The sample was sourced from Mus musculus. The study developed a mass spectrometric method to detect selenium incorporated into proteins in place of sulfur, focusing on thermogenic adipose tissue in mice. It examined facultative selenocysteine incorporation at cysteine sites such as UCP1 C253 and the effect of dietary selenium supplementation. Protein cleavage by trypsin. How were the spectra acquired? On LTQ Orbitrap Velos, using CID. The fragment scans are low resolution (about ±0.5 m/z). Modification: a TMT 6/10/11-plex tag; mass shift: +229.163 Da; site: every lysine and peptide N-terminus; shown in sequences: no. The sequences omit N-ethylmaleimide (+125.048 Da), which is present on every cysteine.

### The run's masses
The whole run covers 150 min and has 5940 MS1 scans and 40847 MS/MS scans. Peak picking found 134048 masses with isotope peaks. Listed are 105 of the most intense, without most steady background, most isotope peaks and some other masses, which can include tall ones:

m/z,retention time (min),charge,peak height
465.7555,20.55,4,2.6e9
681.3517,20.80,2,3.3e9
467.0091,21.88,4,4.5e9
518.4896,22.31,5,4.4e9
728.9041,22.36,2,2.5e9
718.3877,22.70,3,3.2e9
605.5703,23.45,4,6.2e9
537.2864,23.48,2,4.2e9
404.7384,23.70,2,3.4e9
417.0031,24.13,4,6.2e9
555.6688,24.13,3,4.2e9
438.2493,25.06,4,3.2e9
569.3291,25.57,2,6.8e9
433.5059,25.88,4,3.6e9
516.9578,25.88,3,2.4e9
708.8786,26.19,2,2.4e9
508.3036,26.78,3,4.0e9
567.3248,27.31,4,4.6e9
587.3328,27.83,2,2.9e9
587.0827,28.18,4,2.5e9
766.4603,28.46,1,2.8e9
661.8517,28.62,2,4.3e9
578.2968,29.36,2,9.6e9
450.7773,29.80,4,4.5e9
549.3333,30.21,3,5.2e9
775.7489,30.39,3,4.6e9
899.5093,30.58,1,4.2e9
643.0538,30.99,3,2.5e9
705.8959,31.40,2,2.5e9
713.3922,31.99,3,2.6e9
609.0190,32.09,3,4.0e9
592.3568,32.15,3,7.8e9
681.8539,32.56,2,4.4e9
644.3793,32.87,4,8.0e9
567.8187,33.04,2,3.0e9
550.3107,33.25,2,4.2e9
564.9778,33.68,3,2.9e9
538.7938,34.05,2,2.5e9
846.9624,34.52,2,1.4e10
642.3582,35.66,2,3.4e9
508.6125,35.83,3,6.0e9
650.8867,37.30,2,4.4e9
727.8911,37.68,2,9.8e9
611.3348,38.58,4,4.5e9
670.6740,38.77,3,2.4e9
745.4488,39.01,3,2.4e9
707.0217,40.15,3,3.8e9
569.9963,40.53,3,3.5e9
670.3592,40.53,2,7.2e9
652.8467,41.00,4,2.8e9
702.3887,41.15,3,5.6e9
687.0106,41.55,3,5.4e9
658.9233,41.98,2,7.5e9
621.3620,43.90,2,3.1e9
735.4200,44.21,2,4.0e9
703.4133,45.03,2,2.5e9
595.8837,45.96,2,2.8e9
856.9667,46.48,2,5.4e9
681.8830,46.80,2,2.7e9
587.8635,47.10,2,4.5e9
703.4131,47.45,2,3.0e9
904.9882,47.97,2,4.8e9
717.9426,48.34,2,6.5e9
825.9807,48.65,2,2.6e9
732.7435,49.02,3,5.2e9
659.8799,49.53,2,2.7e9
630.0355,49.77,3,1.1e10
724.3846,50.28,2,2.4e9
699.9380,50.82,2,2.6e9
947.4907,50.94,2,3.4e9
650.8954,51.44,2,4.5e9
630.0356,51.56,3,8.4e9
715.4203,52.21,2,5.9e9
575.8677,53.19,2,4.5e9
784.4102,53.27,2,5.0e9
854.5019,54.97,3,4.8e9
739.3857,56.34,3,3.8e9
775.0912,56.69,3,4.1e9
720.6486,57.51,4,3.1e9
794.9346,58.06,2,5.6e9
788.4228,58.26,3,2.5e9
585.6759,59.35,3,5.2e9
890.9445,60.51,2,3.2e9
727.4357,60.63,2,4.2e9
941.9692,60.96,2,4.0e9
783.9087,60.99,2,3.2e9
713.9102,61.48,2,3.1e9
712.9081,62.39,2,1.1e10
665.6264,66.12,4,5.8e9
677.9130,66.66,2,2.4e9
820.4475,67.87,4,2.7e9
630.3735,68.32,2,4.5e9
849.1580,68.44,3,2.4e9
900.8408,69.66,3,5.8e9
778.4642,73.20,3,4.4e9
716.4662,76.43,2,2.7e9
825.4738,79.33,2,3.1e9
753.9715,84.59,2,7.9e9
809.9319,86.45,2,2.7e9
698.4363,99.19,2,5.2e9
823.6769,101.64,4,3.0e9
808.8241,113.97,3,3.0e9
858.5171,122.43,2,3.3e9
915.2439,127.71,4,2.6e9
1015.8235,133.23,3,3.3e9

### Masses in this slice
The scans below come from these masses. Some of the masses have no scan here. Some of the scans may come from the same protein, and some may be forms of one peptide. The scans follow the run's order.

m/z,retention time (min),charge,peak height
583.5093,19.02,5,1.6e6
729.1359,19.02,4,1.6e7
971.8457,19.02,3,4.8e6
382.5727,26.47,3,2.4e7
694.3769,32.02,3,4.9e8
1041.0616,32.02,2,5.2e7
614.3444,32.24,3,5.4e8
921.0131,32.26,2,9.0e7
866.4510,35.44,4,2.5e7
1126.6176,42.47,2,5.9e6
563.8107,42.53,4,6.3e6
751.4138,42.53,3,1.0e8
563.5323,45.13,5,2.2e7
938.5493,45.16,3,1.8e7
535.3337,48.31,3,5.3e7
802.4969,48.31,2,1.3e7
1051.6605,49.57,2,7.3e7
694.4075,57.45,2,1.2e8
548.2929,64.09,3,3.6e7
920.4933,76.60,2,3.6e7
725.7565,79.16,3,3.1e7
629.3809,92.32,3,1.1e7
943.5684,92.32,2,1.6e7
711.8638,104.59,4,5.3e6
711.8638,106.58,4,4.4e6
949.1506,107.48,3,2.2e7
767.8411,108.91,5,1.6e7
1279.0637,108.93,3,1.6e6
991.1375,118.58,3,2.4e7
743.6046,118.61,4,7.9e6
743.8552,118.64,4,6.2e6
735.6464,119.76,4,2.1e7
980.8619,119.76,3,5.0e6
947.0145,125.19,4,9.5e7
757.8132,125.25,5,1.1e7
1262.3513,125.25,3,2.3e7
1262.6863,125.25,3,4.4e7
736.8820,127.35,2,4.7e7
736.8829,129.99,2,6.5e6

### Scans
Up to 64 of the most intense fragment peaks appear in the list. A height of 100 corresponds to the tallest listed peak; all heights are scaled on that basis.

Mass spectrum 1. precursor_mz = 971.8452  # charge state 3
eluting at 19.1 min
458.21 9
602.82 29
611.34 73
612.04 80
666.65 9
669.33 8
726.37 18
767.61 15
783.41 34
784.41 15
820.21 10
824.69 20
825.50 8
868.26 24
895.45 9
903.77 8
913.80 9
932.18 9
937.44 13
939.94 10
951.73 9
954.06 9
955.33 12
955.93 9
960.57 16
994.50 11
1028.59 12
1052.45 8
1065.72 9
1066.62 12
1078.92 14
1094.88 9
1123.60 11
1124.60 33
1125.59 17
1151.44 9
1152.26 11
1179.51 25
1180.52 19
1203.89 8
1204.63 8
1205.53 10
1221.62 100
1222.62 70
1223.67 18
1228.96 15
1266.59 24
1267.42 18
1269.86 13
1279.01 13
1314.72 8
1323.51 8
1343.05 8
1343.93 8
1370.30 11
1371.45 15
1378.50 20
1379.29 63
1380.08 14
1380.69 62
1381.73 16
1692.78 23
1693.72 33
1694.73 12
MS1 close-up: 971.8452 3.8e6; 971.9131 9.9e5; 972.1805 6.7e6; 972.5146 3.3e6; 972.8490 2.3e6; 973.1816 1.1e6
Peak annotations: b4 = 458.21; y11^2+ = 611.34; b7 = 669.33; b8 = 726.37; y14^2+ = 767.61; b9 = 783.41; b9 M+1 = 784.41; y16^2+ = 824.69; y17^2+ = 868.26; b22^2+ = 895.45; y18^2+ = 903.77; y19^2+ = 932.18; b11 = 937.44; y20^2+ = 960.57; b12 = 994.50; y24^2+ = 1094.88; y10 = 1124.60; y10 M+1 = 1125.59; b15 = 1179.51; b15 M+1 = 1180.52; y11 = 1221.62; y11 M+1 = 1222.62; y28^2+ = 1228.96; b16 = 1266.59; b16 M+1 = 1267.42; b31^2+ = 1269.86; b17 = 1323.51; b18 = 1380.69; b18 M+1 = 1381.73; b21 = 1692.78
Peptide: GGGGPGGGGPGGGGASGGPSQPPGGGGPGIRK, probability 0.99

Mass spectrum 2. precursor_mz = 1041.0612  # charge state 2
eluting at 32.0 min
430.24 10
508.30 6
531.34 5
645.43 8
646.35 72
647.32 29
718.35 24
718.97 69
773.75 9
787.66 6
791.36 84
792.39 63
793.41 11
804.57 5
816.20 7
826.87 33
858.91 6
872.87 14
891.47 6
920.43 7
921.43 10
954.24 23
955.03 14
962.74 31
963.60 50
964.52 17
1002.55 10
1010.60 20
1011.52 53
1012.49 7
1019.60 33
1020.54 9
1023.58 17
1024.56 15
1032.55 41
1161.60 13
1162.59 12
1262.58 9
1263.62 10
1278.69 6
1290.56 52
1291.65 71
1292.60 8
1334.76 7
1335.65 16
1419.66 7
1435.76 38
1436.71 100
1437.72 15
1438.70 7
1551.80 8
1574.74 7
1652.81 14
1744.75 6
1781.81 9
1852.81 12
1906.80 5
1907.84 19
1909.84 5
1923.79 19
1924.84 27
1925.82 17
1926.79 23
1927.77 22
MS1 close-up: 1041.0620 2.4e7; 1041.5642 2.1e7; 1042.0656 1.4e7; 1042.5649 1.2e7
Peak annotations: b2 = 430.24; y4 = 508.30; b3 = 531.34; b4 = 646.35; b4 M+1 = 647.32; y10^2+ = 718.35; b10^2+ = 787.66; y6 = 791.36; b6 = 804.57; b11^2+ = 816.20; y12^2+ = 826.87; y7 = 920.43; b13^2+ = 954.24; b7 = 1161.60; a8 = 1262.58; b8 = 1290.56; y9 = 1334.76; y10 = 1435.76; b13 = 1906.80
Peptide: AETDTGKEPWGLYR, probability 0.99

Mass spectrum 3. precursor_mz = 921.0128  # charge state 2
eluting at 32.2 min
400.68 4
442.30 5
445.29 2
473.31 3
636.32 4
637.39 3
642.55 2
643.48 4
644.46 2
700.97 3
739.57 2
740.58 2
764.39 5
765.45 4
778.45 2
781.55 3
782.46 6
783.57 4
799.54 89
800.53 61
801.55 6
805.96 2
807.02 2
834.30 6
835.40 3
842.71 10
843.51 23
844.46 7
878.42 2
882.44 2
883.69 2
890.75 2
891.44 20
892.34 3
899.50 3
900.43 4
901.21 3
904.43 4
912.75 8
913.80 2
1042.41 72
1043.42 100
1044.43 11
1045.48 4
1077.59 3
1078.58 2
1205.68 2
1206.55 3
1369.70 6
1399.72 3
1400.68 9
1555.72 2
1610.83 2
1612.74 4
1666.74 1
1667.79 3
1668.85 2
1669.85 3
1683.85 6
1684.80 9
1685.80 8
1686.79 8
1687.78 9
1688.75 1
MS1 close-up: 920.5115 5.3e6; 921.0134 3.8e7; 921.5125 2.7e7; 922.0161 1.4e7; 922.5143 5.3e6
Peak annotations: y4 = 442.30; a2 = 445.29; b2 = 473.31; b3 = 636.32; b4 = 764.39; y5-18 = 781.55; y5-17 = 782.46; y5 = 799.54; a5 = 899.50; b6 = 1042.41; y7 = 1077.59; y7 M+1 = 1078.58; b7 = 1399.72
Peptide: GWYQYDKPLGR, probability 0.99

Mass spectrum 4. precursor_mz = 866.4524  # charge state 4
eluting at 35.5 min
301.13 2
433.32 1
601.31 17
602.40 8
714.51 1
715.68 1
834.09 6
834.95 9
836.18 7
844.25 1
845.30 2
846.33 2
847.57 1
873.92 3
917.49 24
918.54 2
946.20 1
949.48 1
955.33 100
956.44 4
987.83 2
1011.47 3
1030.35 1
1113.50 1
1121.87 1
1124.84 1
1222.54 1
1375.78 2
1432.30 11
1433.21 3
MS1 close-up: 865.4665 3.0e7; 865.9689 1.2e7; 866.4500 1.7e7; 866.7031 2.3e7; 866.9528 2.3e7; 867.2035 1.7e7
Peak annotations: y4^2+ = 301.13; y2 = 433.32; y4 = 601.31; y4 M+1 = 602.40; y6 = 845.30; y6 M+1 = 846.33; b25^3+ = 917.49
Peptide: GRGGPPGQFHDNANGGQNGTVQEIMIPAGK, probability 0.90

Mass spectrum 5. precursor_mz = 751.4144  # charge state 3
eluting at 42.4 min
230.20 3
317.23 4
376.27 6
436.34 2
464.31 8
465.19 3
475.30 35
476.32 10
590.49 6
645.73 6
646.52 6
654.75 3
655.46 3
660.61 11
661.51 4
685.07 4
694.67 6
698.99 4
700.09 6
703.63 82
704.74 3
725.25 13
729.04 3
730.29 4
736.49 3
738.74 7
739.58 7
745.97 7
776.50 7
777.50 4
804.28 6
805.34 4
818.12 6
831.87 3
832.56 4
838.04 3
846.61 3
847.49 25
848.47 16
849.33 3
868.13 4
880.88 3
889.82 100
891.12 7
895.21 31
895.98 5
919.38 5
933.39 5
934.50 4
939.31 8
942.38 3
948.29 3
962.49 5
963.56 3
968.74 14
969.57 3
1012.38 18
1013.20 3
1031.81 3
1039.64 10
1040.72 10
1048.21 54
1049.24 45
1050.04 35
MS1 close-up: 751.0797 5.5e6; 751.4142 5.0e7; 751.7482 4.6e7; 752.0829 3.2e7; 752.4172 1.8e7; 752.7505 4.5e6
Peak annotations: b1 = 317.23; y1 = 376.27; a2 = 436.34; b2 = 464.31; b2 M+1 = 465.19; y2 = 475.30; y2 M+1 = 476.32; y3 = 590.49; y7^2+ = 660.61; b8^2+ = 703.63; y8^2+ = 725.25; y10^2+ = 846.61; y5 = 847.49; y5 M+1 = 848.47; b11^2+ = 889.82; y11^2+ = 895.21; b6 = 933.39; b6 M+1 = 934.50; b12^2+ = 939.31; y6 = 962.49; y6 M+1 = 963.56; y12^2+ = 968.74
Peptide: SFPNEEKDAWDVK, probability 0.99

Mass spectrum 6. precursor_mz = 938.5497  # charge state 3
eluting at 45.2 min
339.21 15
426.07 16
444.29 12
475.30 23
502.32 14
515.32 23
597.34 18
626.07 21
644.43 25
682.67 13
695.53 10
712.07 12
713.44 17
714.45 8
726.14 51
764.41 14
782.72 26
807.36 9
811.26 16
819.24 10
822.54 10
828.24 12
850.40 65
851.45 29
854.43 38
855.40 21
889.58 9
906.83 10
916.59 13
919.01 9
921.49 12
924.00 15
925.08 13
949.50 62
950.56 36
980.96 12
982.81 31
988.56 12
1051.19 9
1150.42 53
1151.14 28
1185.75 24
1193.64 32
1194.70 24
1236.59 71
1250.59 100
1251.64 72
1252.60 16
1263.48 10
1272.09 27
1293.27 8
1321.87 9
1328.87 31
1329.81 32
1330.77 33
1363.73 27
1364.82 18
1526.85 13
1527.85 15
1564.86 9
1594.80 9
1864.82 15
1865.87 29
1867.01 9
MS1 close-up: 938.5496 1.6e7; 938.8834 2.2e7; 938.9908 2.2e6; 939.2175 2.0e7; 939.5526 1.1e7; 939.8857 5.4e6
Peak annotations: b2 = 444.29; b7^2+ = 475.30; b3 = 515.32; y8^2+ = 597.34; y9^2+ = 626.07; b10^2+ = 644.43; y10^2+ = 682.67; b5 = 713.44; b5 M+1 = 714.45; b11^2+ = 726.14; y11^2+ = 764.41; b12^2+ = 782.72; b13^2+ = 811.26; y12^2+ = 828.24; b6 = 850.40; b6 M+1 = 851.45; y5 = 854.43; y5 M+1 = 855.40; b15^2+ = 916.59; a7 = 921.49; b7 = 949.50; b7 M+1 = 950.56; b16^2+ = 980.96; y15^2+ = 982.81; y16^2+ = 1051.19; y18^2+ = 1150.42; y19^2+ = 1185.75; y8 = 1193.64; y8 M+1 = 1194.70; y20^2+ = 1236.59; y9 = 1250.59; y9 M+1 = 1251.64; b19^2+ = 1272.09; y10 = 1363.73; y10 M+1 = 1364.82; y11 = 1526.85; y11 M+1 = 1527.85
Peptide: ITAPTHVPLQYIGPNQPQKPR, probability 0.99

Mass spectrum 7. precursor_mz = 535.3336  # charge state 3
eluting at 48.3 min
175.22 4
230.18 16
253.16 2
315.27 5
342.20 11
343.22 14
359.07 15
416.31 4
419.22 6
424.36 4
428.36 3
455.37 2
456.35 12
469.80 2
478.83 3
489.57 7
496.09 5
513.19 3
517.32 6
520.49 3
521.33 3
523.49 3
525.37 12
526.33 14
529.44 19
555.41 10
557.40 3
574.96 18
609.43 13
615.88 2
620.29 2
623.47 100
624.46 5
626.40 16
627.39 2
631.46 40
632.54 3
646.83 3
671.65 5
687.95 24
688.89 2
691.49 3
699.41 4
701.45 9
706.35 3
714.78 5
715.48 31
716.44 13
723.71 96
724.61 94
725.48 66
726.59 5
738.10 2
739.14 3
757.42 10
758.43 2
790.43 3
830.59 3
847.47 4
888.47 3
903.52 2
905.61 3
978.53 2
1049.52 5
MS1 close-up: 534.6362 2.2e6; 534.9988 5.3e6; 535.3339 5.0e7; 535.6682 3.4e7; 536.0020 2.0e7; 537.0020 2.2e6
Peak annotations: y1 = 175.22; a1 = 315.27; y3-17 = 342.20; b1 = 343.22; y3 or y4^2+ = 359.07; y5^2+ = 424.36; a2 = 428.36; b2 = 456.35; y7^2+ = 525.37; precursor-18^3+ = 529.44; b3 = 555.41; y8^2+ = 574.96; b4-17 = 609.43; b7^2+ = 623.47; b4 = 626.40; b4 M+1 = 627.39; y9^2+ = 631.46; y4-17 = 699.41; b9^2+ = 715.48; y4 = 716.44; b5 = 757.42; b5 M+1 = 758.43; y5 = 847.47; b6 = 888.47; y6 = 978.53; y7 = 1049.52
Peptide: LIVAMMKPSR, probability 0.99

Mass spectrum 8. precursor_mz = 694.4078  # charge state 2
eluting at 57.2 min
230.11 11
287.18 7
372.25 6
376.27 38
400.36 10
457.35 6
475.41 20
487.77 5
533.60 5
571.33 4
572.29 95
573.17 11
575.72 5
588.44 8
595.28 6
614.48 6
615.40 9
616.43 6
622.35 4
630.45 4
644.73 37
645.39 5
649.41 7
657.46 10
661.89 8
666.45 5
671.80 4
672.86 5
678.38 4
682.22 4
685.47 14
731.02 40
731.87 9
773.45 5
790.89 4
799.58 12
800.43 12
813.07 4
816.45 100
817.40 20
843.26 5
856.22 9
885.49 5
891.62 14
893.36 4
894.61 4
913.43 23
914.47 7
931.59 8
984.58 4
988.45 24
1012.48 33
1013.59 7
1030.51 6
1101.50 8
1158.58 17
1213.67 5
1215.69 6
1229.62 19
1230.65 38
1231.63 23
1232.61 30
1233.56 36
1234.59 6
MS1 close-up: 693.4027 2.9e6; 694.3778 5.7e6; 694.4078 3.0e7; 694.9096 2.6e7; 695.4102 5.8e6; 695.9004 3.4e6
Peak annotations: b1 = 287.18; a2 = 372.25; y1 = 376.27; b2 = 400.36; y2 = 475.41; y3-17 = 571.33; b4 = 572.29; b4 M+1 = 573.17; y3 = 588.44; precursor-18^2+ = 685.47; y4 = 816.45; y4 M+1 = 817.40; a6 = 885.49; b6 = 913.43; y5 = 931.59; a7 = 984.58; y6 = 988.45; b7 = 1012.48; b7 M+1 = 1013.59; y7 = 1101.50
Peptide: GLGDCLVK, probability 0.99

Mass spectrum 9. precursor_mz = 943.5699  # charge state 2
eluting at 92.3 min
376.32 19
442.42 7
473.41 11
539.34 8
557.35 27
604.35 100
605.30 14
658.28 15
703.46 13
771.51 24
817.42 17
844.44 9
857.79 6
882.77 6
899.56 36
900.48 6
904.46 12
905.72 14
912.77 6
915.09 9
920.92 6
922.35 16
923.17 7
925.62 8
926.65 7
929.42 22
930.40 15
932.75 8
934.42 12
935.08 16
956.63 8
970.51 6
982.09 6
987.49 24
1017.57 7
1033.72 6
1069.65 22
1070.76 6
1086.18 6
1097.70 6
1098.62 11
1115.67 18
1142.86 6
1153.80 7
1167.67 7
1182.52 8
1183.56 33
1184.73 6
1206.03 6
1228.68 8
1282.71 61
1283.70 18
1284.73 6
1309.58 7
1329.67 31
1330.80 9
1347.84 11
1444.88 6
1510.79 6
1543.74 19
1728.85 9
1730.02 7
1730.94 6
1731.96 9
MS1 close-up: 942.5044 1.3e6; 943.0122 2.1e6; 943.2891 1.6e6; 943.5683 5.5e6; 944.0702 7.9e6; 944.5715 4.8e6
Peak annotations: y1 = 376.32; b2 = 442.42; b3-18 = 539.34; b3 = 557.35; y3 = 604.35; y3 M+1 = 605.30; b4 = 658.28; y4 = 703.46; b5 = 771.51; y5 = 817.42; b6 = 899.56; b6 M+1 = 900.48; precursor-18^2+ = 934.42; b7 = 956.63; y7-17 = 970.51; y7 = 987.49; b8 = 1069.65; b8 M+1 = 1070.76; y8-18 = 1097.70; y8-17 = 1098.62; y8 = 1115.67; b9 = 1183.56; b9 M+1 = 1184.73; y9 = 1228.68; b10 = 1282.71; b10 M+1 = 1283.70; y10 = 1329.67; y10 M+1 = 1330.80; y11 = 1444.88; b12 = 1510.79; y12 = 1543.74
Peptide: IVDTIQGLNVPMK, probability 0.99

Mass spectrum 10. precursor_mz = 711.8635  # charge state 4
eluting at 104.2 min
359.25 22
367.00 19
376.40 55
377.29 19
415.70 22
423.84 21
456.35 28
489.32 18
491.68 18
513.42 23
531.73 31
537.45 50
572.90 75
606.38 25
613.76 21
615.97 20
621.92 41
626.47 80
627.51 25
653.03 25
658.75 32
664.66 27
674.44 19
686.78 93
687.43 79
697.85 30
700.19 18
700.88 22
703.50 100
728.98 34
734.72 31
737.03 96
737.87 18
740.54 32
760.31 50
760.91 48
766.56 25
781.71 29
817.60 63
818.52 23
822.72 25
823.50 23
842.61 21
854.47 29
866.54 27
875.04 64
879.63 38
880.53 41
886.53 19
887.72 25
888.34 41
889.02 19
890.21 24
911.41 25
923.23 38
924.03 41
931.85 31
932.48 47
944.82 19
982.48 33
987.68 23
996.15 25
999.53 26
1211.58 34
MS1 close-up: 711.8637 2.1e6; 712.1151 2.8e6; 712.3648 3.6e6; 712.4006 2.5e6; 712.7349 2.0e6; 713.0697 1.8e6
Peak annotations: y1-17 or y4^2+ = 359.25; y1 = 376.40; y1 M+1 = 377.29; y5^2+ = 415.70; b3 = 513.42; y8^2+ = 537.45; y9^2+ = 572.90; y14^3+ = 621.92; b4 = 626.47; b4 M+1 = 627.51; y10^2+ = 686.78; b11^2+ = 737.03; y17^3+ = 740.54; y11^2+ = 760.31; y12^2+ = 817.60; b5 = 854.47; y13^2+ = 875.04; b13^2+ = 886.53; b6 = 911.41; y14^2+ = 931.85; b7 = 982.48; y16^2+ = 996.15; b9 = 1211.58
Peptide: AIVICGANDNFCAGADIHGFK, probability 0.99

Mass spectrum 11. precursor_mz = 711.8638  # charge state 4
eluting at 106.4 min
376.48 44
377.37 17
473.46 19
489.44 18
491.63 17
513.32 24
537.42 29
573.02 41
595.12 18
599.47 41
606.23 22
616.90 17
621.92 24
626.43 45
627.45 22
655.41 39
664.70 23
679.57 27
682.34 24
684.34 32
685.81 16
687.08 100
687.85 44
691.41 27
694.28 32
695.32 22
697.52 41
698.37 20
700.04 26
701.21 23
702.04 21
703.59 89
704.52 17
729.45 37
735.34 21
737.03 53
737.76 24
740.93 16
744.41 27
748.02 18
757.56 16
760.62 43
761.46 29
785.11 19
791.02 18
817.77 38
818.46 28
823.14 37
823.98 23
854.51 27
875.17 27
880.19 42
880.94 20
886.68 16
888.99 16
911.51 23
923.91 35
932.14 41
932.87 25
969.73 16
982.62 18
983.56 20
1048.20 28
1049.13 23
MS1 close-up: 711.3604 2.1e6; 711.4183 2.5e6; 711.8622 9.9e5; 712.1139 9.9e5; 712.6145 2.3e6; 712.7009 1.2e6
Same precursor as scan 10, but 2 min later. The peaks in common include that scan's y1, y8^2+, y9^2+, y10^2+, y11^2+, y12^2+, y13^2+ and y14^2+.
Peak annotations: y1 = 376.48; y6^2+ = 473.46; b3 = 513.32; y8^2+ = 537.42; y9^2+ = 573.02; b4 = 626.43; b4 M+1 = 627.45; y10^2+ = 687.08; b11^2+ = 737.03; y11^2+ = 760.62; y12^2+ = 817.77; b5 = 854.51; y13^2+ = 875.17; b13^2+ = 886.68; b6 = 911.51; y14^2+ = 932.14; b7 = 982.62
Peptide: AIVICGANDNFCAGADIHGFK, probability 0.99

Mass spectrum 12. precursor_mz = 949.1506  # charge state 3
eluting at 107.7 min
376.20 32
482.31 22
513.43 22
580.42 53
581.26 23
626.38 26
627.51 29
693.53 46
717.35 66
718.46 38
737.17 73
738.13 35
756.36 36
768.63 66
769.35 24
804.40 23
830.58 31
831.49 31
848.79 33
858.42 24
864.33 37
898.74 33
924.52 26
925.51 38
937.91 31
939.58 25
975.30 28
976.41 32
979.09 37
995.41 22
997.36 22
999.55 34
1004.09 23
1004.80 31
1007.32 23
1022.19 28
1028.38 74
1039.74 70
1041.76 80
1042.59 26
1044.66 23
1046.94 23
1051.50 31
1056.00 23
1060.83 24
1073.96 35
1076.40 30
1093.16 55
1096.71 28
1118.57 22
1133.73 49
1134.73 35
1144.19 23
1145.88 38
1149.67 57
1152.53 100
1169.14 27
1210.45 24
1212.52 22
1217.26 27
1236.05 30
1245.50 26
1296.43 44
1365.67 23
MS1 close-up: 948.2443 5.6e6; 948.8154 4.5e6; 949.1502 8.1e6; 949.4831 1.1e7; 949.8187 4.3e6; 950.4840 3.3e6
Peak annotations: y1 = 376.20; b3 = 513.43; y3 = 580.42; y3 M+1 = 581.26; b4 = 626.38; y4 = 717.35; y4 M+1 = 718.46; b11^2+ = 737.17; y5 = 830.58; y20^3+ = 848.79; b8 = 1096.71
Peptide: AIVICGANDNFCAGADIHGFK selected as M+1, probability 0.85; alternatively something else, probability 0.15

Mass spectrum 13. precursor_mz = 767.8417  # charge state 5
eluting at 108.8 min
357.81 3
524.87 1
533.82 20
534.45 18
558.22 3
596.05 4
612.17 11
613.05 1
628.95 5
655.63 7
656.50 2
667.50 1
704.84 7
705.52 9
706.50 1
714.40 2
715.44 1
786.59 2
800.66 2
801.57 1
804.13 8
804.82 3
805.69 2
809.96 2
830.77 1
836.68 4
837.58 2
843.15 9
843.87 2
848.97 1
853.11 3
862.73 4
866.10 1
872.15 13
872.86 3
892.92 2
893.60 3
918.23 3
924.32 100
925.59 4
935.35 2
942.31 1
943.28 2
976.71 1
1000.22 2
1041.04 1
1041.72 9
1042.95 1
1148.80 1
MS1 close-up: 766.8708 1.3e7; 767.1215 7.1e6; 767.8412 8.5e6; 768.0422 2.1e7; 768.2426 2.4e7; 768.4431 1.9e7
Peak annotations: y5^2+ = 357.81; y9^2+ = 533.82; y10^2+ = 612.17; y11^2+ = 655.63; y12^2+ = 704.84; y5 = 714.40; b12^2+ = 836.68; y15^2+ = 862.73; b22^3+ = 924.32; b15^2+ = 1000.22; b26^3+ = 1041.72
Peptide: KTPESFLGPNAALVDLDSLVSRPGPTPPGSK, probability 0.90

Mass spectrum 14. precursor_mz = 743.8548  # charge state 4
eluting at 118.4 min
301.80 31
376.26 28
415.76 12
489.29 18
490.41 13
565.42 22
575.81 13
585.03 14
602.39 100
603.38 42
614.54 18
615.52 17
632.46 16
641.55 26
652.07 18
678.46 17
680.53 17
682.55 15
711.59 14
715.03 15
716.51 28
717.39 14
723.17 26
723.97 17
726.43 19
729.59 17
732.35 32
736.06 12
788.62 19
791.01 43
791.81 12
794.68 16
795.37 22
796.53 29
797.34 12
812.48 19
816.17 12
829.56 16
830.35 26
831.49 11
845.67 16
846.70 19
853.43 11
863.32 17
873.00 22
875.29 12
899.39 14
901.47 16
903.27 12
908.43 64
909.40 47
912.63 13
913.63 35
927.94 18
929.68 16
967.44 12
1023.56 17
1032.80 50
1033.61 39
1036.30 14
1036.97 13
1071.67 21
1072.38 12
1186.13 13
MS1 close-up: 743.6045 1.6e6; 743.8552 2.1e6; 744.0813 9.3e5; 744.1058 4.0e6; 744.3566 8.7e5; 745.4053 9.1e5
Peak annotations: y3^2+ = 301.80; y1 = 376.26; y4^2+ = 415.76; y6^2+ = 565.42; y3 = 602.39; y3 M+1 = 603.38; y10^2+ = 788.62; b5 = 795.37; y4 = 830.35; y4 M+1 = 831.49; y5 = 901.47; b6 = 908.43; b6 M+1 = 909.40; y14^2+ = 1032.80; b16^2+ = 1071.67
Peptide: EGYSELPYLDMESVCACPEK selected as M+1, probability 0.99

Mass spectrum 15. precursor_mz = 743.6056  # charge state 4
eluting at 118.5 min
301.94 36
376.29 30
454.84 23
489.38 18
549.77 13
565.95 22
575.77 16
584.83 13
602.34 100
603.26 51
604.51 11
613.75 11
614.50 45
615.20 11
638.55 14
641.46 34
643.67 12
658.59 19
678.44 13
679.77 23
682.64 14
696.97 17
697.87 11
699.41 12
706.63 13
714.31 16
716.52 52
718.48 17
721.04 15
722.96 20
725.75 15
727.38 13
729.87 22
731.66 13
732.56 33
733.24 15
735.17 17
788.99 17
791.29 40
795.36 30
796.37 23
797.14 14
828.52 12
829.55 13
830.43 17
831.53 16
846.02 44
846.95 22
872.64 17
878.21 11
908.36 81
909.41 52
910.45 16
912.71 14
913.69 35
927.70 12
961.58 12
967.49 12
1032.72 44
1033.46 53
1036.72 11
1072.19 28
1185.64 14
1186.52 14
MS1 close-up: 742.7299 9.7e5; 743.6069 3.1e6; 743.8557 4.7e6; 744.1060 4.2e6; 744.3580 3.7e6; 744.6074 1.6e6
Peak annotations: y3^2+ = 301.94; y1 = 376.29; y3 = 602.34; y3 M+1 = 603.26; y8^2+ = 658.59; y9^2+ = 722.96; b5 = 795.36; y4 = 830.43; y11^2+ = 846.02; b13^2+ = 872.64; b6 = 908.36; b6 M+1 = 909.41; y14^2+ = 1032.72; b17^2+ = 1185.64
Peptide: EGYSELPYLDMESVCACPEK, probability 0.90

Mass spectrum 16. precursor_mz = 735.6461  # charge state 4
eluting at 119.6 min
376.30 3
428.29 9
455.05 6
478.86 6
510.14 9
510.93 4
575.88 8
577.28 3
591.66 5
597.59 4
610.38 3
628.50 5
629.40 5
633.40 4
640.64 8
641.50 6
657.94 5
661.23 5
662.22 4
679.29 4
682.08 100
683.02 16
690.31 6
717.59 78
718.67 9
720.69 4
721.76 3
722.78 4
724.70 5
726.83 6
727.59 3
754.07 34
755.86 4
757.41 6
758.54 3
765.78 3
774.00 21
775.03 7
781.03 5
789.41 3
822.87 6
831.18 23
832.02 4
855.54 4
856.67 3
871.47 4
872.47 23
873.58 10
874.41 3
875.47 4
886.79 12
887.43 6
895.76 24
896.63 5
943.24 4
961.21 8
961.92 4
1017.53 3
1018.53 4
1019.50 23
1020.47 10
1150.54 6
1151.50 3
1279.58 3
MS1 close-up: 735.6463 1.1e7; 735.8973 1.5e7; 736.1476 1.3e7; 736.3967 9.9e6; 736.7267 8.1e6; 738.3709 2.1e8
Peak annotations: b2 = 428.29; b4-18 = 610.38; b4 = 628.50; y9^2+ = 682.08; y10^2+ = 717.59; b11^2+ = 754.07; b5 = 757.41; y11^2+ = 774.00; b12^2+ = 789.41; y12^2+ = 831.18; y5 = 855.54; b6 = 872.47; b6 M+1 = 873.58; y13^2+ = 895.76; y14^2+ = 961.21; b7 = 1019.50; b7 M+1 = 1020.47; b8 = 1150.54; b8 M+1 = 1151.50; b9 = 1279.58
Peptide: VVSLEDFMENLAPSHWPPEKR, probability 0.99

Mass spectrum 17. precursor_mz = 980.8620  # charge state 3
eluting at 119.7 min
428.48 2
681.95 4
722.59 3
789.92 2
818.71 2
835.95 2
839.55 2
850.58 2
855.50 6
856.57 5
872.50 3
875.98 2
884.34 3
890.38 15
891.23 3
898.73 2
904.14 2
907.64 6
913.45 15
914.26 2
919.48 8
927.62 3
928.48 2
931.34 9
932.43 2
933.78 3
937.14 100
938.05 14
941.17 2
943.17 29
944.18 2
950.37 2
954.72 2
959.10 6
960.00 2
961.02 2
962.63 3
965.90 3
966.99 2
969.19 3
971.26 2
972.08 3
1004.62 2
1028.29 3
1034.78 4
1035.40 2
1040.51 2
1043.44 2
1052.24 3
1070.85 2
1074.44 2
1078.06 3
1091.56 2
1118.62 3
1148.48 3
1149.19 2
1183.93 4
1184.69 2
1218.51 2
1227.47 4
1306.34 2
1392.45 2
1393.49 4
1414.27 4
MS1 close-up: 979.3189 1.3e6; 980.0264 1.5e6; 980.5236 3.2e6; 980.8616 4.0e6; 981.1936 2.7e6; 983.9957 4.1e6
Peak annotations: y9^2+ = 681.95; y5 = 855.50; b6 = 872.50; y14^2+ = 961.02; b17^2+ = 1091.56; y20^2+ = 1306.34
Peptide: VVSLEDFMENLAPSHWPPEKR selected as M+1, probability 0.70; alternatively something else, probability 0.30

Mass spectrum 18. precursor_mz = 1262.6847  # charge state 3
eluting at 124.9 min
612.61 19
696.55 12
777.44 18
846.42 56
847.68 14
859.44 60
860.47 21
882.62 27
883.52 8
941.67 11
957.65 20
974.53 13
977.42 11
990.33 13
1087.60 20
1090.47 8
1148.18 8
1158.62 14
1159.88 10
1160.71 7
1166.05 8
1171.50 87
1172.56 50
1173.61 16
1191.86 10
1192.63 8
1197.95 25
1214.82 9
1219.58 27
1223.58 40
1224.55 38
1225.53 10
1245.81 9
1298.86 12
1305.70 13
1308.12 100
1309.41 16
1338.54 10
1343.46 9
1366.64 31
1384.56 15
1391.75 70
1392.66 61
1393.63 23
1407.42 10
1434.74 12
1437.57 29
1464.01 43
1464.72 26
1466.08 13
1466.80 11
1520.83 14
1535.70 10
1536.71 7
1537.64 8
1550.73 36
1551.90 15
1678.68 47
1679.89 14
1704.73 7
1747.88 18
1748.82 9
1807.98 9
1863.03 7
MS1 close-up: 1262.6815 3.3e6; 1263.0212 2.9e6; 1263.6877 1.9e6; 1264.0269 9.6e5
Peak annotations: y11^2+ = 612.61; y13^2+ = 696.55; b6 = 859.44; b6 M+1 = 860.47; y16^2+ = 882.62; y18^2+ = 990.33; y22^2+ = 1159.88; b10 = 1171.50; b10 M+1 = 1172.56; b22^2+ = 1197.95; y11 = 1223.58; y11 M+1 = 1224.55; y25-18^2+ = 1298.86; y25^2+ = 1308.12; y26^2+ = 1343.46; y13 = 1391.75; y13 M+1 = 1392.66; y29^2+ = 1464.01; b28^2+ = 1464.72; b13 = 1466.80
Peptide: ASNPFLPSGAPPTGPSVTNPFQPAPPATLTLNQLR selected as M+1, probability 0.40; alternatively ASNPFLPSGAPPTGPSVTNPFQPAPPATLTLN[Deamidated]QLR, probability 0.10; alternatively something else, probability 0.50

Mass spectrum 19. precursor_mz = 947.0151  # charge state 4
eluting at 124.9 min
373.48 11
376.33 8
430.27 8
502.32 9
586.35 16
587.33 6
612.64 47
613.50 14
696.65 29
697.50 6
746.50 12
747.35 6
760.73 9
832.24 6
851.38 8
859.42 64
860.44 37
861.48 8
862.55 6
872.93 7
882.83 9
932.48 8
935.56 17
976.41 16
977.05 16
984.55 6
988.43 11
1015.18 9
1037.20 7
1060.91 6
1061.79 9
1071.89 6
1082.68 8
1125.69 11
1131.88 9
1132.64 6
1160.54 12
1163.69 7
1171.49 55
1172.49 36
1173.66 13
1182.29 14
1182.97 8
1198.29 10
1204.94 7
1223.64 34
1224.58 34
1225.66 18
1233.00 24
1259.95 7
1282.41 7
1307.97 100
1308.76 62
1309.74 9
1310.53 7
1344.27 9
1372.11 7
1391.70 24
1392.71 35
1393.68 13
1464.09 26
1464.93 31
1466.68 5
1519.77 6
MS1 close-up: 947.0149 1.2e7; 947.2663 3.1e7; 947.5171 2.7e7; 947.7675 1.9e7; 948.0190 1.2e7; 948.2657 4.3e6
Peak annotations: b3 = 502.32; b10^2+ = 586.35; y11^2+ = 612.64; y13^2+ = 696.65; b6 = 859.42; b6 M+1 = 860.44; y21^2+ = 1131.88; y22^2+ = 1160.54; b10 = 1171.49; b10 M+1 = 1172.49; y11 = 1223.64; y25^2+ = 1307.97; y13 = 1391.70; y29^2+ = 1464.09; b28^2+ = 1464.93; b13 = 1466.68; y14 = 1519.77
Peptide: ASNPFLPSGAPPTGPSVTNPFQPAPPATLTLNQLR, probability 0.90

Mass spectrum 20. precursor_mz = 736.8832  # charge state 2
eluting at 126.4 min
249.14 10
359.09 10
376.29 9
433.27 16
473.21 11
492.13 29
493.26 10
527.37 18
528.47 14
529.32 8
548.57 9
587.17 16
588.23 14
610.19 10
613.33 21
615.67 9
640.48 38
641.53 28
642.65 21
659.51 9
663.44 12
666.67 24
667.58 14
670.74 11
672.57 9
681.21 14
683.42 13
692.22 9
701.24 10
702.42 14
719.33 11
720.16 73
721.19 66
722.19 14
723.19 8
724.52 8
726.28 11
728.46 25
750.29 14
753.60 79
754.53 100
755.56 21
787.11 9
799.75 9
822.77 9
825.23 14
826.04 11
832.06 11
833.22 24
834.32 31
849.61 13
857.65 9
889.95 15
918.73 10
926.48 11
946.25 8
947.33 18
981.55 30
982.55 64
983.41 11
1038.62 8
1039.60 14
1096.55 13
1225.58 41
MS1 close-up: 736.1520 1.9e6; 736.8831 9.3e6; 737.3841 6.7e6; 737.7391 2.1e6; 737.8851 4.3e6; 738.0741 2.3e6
Peak annotations: y2 = 249.14; y5 = 492.13; y5 M+1 = 493.26; b3 = 527.37; b4 = 640.48; y6 = 720.16; b5 = 753.60; y7 = 833.22; y8 = 946.25; b6 = 981.55; b7 = 1038.62
Peptide: ALLLLCGGEDD, probability 0.99

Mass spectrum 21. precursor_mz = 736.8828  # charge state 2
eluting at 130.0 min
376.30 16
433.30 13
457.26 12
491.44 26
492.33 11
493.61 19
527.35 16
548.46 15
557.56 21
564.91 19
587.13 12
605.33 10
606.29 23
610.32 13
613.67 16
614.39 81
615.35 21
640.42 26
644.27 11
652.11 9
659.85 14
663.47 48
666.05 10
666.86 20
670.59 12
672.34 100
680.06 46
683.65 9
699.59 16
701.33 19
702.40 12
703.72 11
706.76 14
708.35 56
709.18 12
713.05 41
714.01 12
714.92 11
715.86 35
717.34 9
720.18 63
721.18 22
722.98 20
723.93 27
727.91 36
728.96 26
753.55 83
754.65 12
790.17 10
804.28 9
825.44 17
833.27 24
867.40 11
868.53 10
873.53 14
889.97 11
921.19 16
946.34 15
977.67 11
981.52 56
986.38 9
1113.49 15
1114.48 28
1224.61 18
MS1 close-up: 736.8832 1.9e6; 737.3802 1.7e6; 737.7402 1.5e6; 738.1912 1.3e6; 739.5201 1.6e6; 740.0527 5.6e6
Same precursor as scan 20, but 4 min later. The peaks in common include scan 20's b3, b4, b5, b6, y6, y7 and y8.
Peak annotations: b3 = 527.35; b4 = 640.42; y6 = 720.18; y6 M+1 = 721.18; precursor-18^2+ = 727.91; b5 = 753.55; b5 M+1 = 754.65; y7 = 833.27; y8 = 946.34; b6 = 981.52; b9 = 1224.61
Peptide: ALLLLCGGEDD, probability 0.99

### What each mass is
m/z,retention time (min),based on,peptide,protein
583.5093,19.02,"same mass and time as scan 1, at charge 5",GGGGPGGGGPGGGGASGGPSQPPGGGGPGIRK,Khsrp
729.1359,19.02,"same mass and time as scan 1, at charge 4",GGGGPGGGGPGGGGASGGPSQPPGGGGPGIRK,Khsrp
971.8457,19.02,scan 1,GGGGPGGGGPGGGGASGGPSQPPGGGGPGIRK,Khsrp
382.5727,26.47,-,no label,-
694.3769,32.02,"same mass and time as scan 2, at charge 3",AETDTGKEPWGLYR,Sars2
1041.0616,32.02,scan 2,AETDTGKEPWGLYR,Sars2
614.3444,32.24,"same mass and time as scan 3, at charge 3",GWYQYDKPLGR,Ehhadh
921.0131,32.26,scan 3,GWYQYDKPLGR,Ehhadh
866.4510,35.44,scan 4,GRGGPPGQFHDNANGGQNGTVQEIMIPAGK,Khsrp
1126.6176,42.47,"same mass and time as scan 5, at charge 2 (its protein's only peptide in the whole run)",SFPNEEKDAWDVK,Adam17 (rests on one peptide)
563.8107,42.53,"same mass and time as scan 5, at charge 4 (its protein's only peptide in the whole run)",SFPNEEKDAWDVK,Adam17 (rests on one peptide)
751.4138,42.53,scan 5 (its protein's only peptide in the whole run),SFPNEEKDAWDVK,Adam17 (rests on one peptide)
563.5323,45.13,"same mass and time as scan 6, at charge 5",ITAPTHVPLQYIGPNQPQKPR,Sars2
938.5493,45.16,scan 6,ITAPTHVPLQYIGPNQPQKPR,Sars2
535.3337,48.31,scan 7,LIVAMMKPSR,Anxa5
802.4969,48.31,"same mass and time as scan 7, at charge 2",LIVAMMKPSR,Anxa5
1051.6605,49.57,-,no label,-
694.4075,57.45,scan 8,GLGDCLVK,Slc25a5
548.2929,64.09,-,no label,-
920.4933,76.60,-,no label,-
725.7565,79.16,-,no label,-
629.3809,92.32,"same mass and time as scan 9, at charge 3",IVDTIQGLNVPMK,Nup214
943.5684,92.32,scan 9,IVDTIQGLNVPMK,Nup214
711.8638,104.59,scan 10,AIVICGANDNFCAGADIHGFK,Ehhadh
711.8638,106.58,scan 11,AIVICGANDNFCAGADIHGFK,Ehhadh
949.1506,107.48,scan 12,AIVICGANDNFCAGADIHGFK selected as M+1,Ehhadh
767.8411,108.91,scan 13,KTPESFLGPNAALVDLDSLVSRPGPTPPGSK,Epn1
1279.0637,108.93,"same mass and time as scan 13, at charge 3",KTPESFLGPNAALVDLDSLVSRPGPTPPGSK,Epn1
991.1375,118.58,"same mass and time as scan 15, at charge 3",EGYSELPYLDMESVCACPEK,Sars2
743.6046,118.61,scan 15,EGYSELPYLDMESVCACPEK,Sars2
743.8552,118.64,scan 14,EGYSELPYLDMESVCACPEK selected as M+1,Sars2
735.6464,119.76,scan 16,VVSLEDFMENLAPSHWPPEKR,Pofut1
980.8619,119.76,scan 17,VVSLEDFMENLAPSHWPPEKR selected as M+1 (uncertain),"Pofut1, if the peptide is right"
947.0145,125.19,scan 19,ASNPFLPSGAPPTGPSVTNPFQPAPPATLTLNQLR,Epn1
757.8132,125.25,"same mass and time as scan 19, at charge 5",ASNPFLPSGAPPTGPSVTNPFQPAPPATLTLNQLR,Epn1
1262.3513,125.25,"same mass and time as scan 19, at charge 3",ASNPFLPSGAPPTGPSVTNPFQPAPPATLTLNQLR,Epn1
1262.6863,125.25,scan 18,ASNPFLPSGAPPTGPSVTNPFQPAPPATLTLNQLR selected as M+1 (only a guess),"Epn1, if the peptide is right"
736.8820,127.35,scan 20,ALLLLCGGEDD,Anxa5
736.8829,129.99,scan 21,ALLLLCGGEDD,Anxa5

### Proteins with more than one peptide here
- Scans 1 and 4: 2 peptides of Far upstream element-binding protein 2 (Khsrp, Q3U0V1). These scans cover residues 41-72 and 216-245 of its 748 residues.
- Scans 2, 6, 14 and 15: 3 peptides of Serine--tRNA ligase, mitochondrial (Sars2, Q9JJL8). These scans cover residues 50-69, 331-344 and 490-510 of its 518 residues.
- Scans 3, 10, 11 and 12: 2 peptides of Peroxisomal bifunctional enzyme (Ehhadh, Q9DBM2). These scans cover residues 47-67 and 573-583 of its 718 residues.
- Scans 7, 20 and 21: 2 peptides of Annexin A5 (Anxa5, P48036). These scans cover residues 78-87 and 309-319 of its 319 residues.
- Scans 13 and 19: 2 peptides of Epsin-1 (Epn1, Q80VP1). These scans cover residues 468-533 of its 575 residues. Scan 18 may belong here too.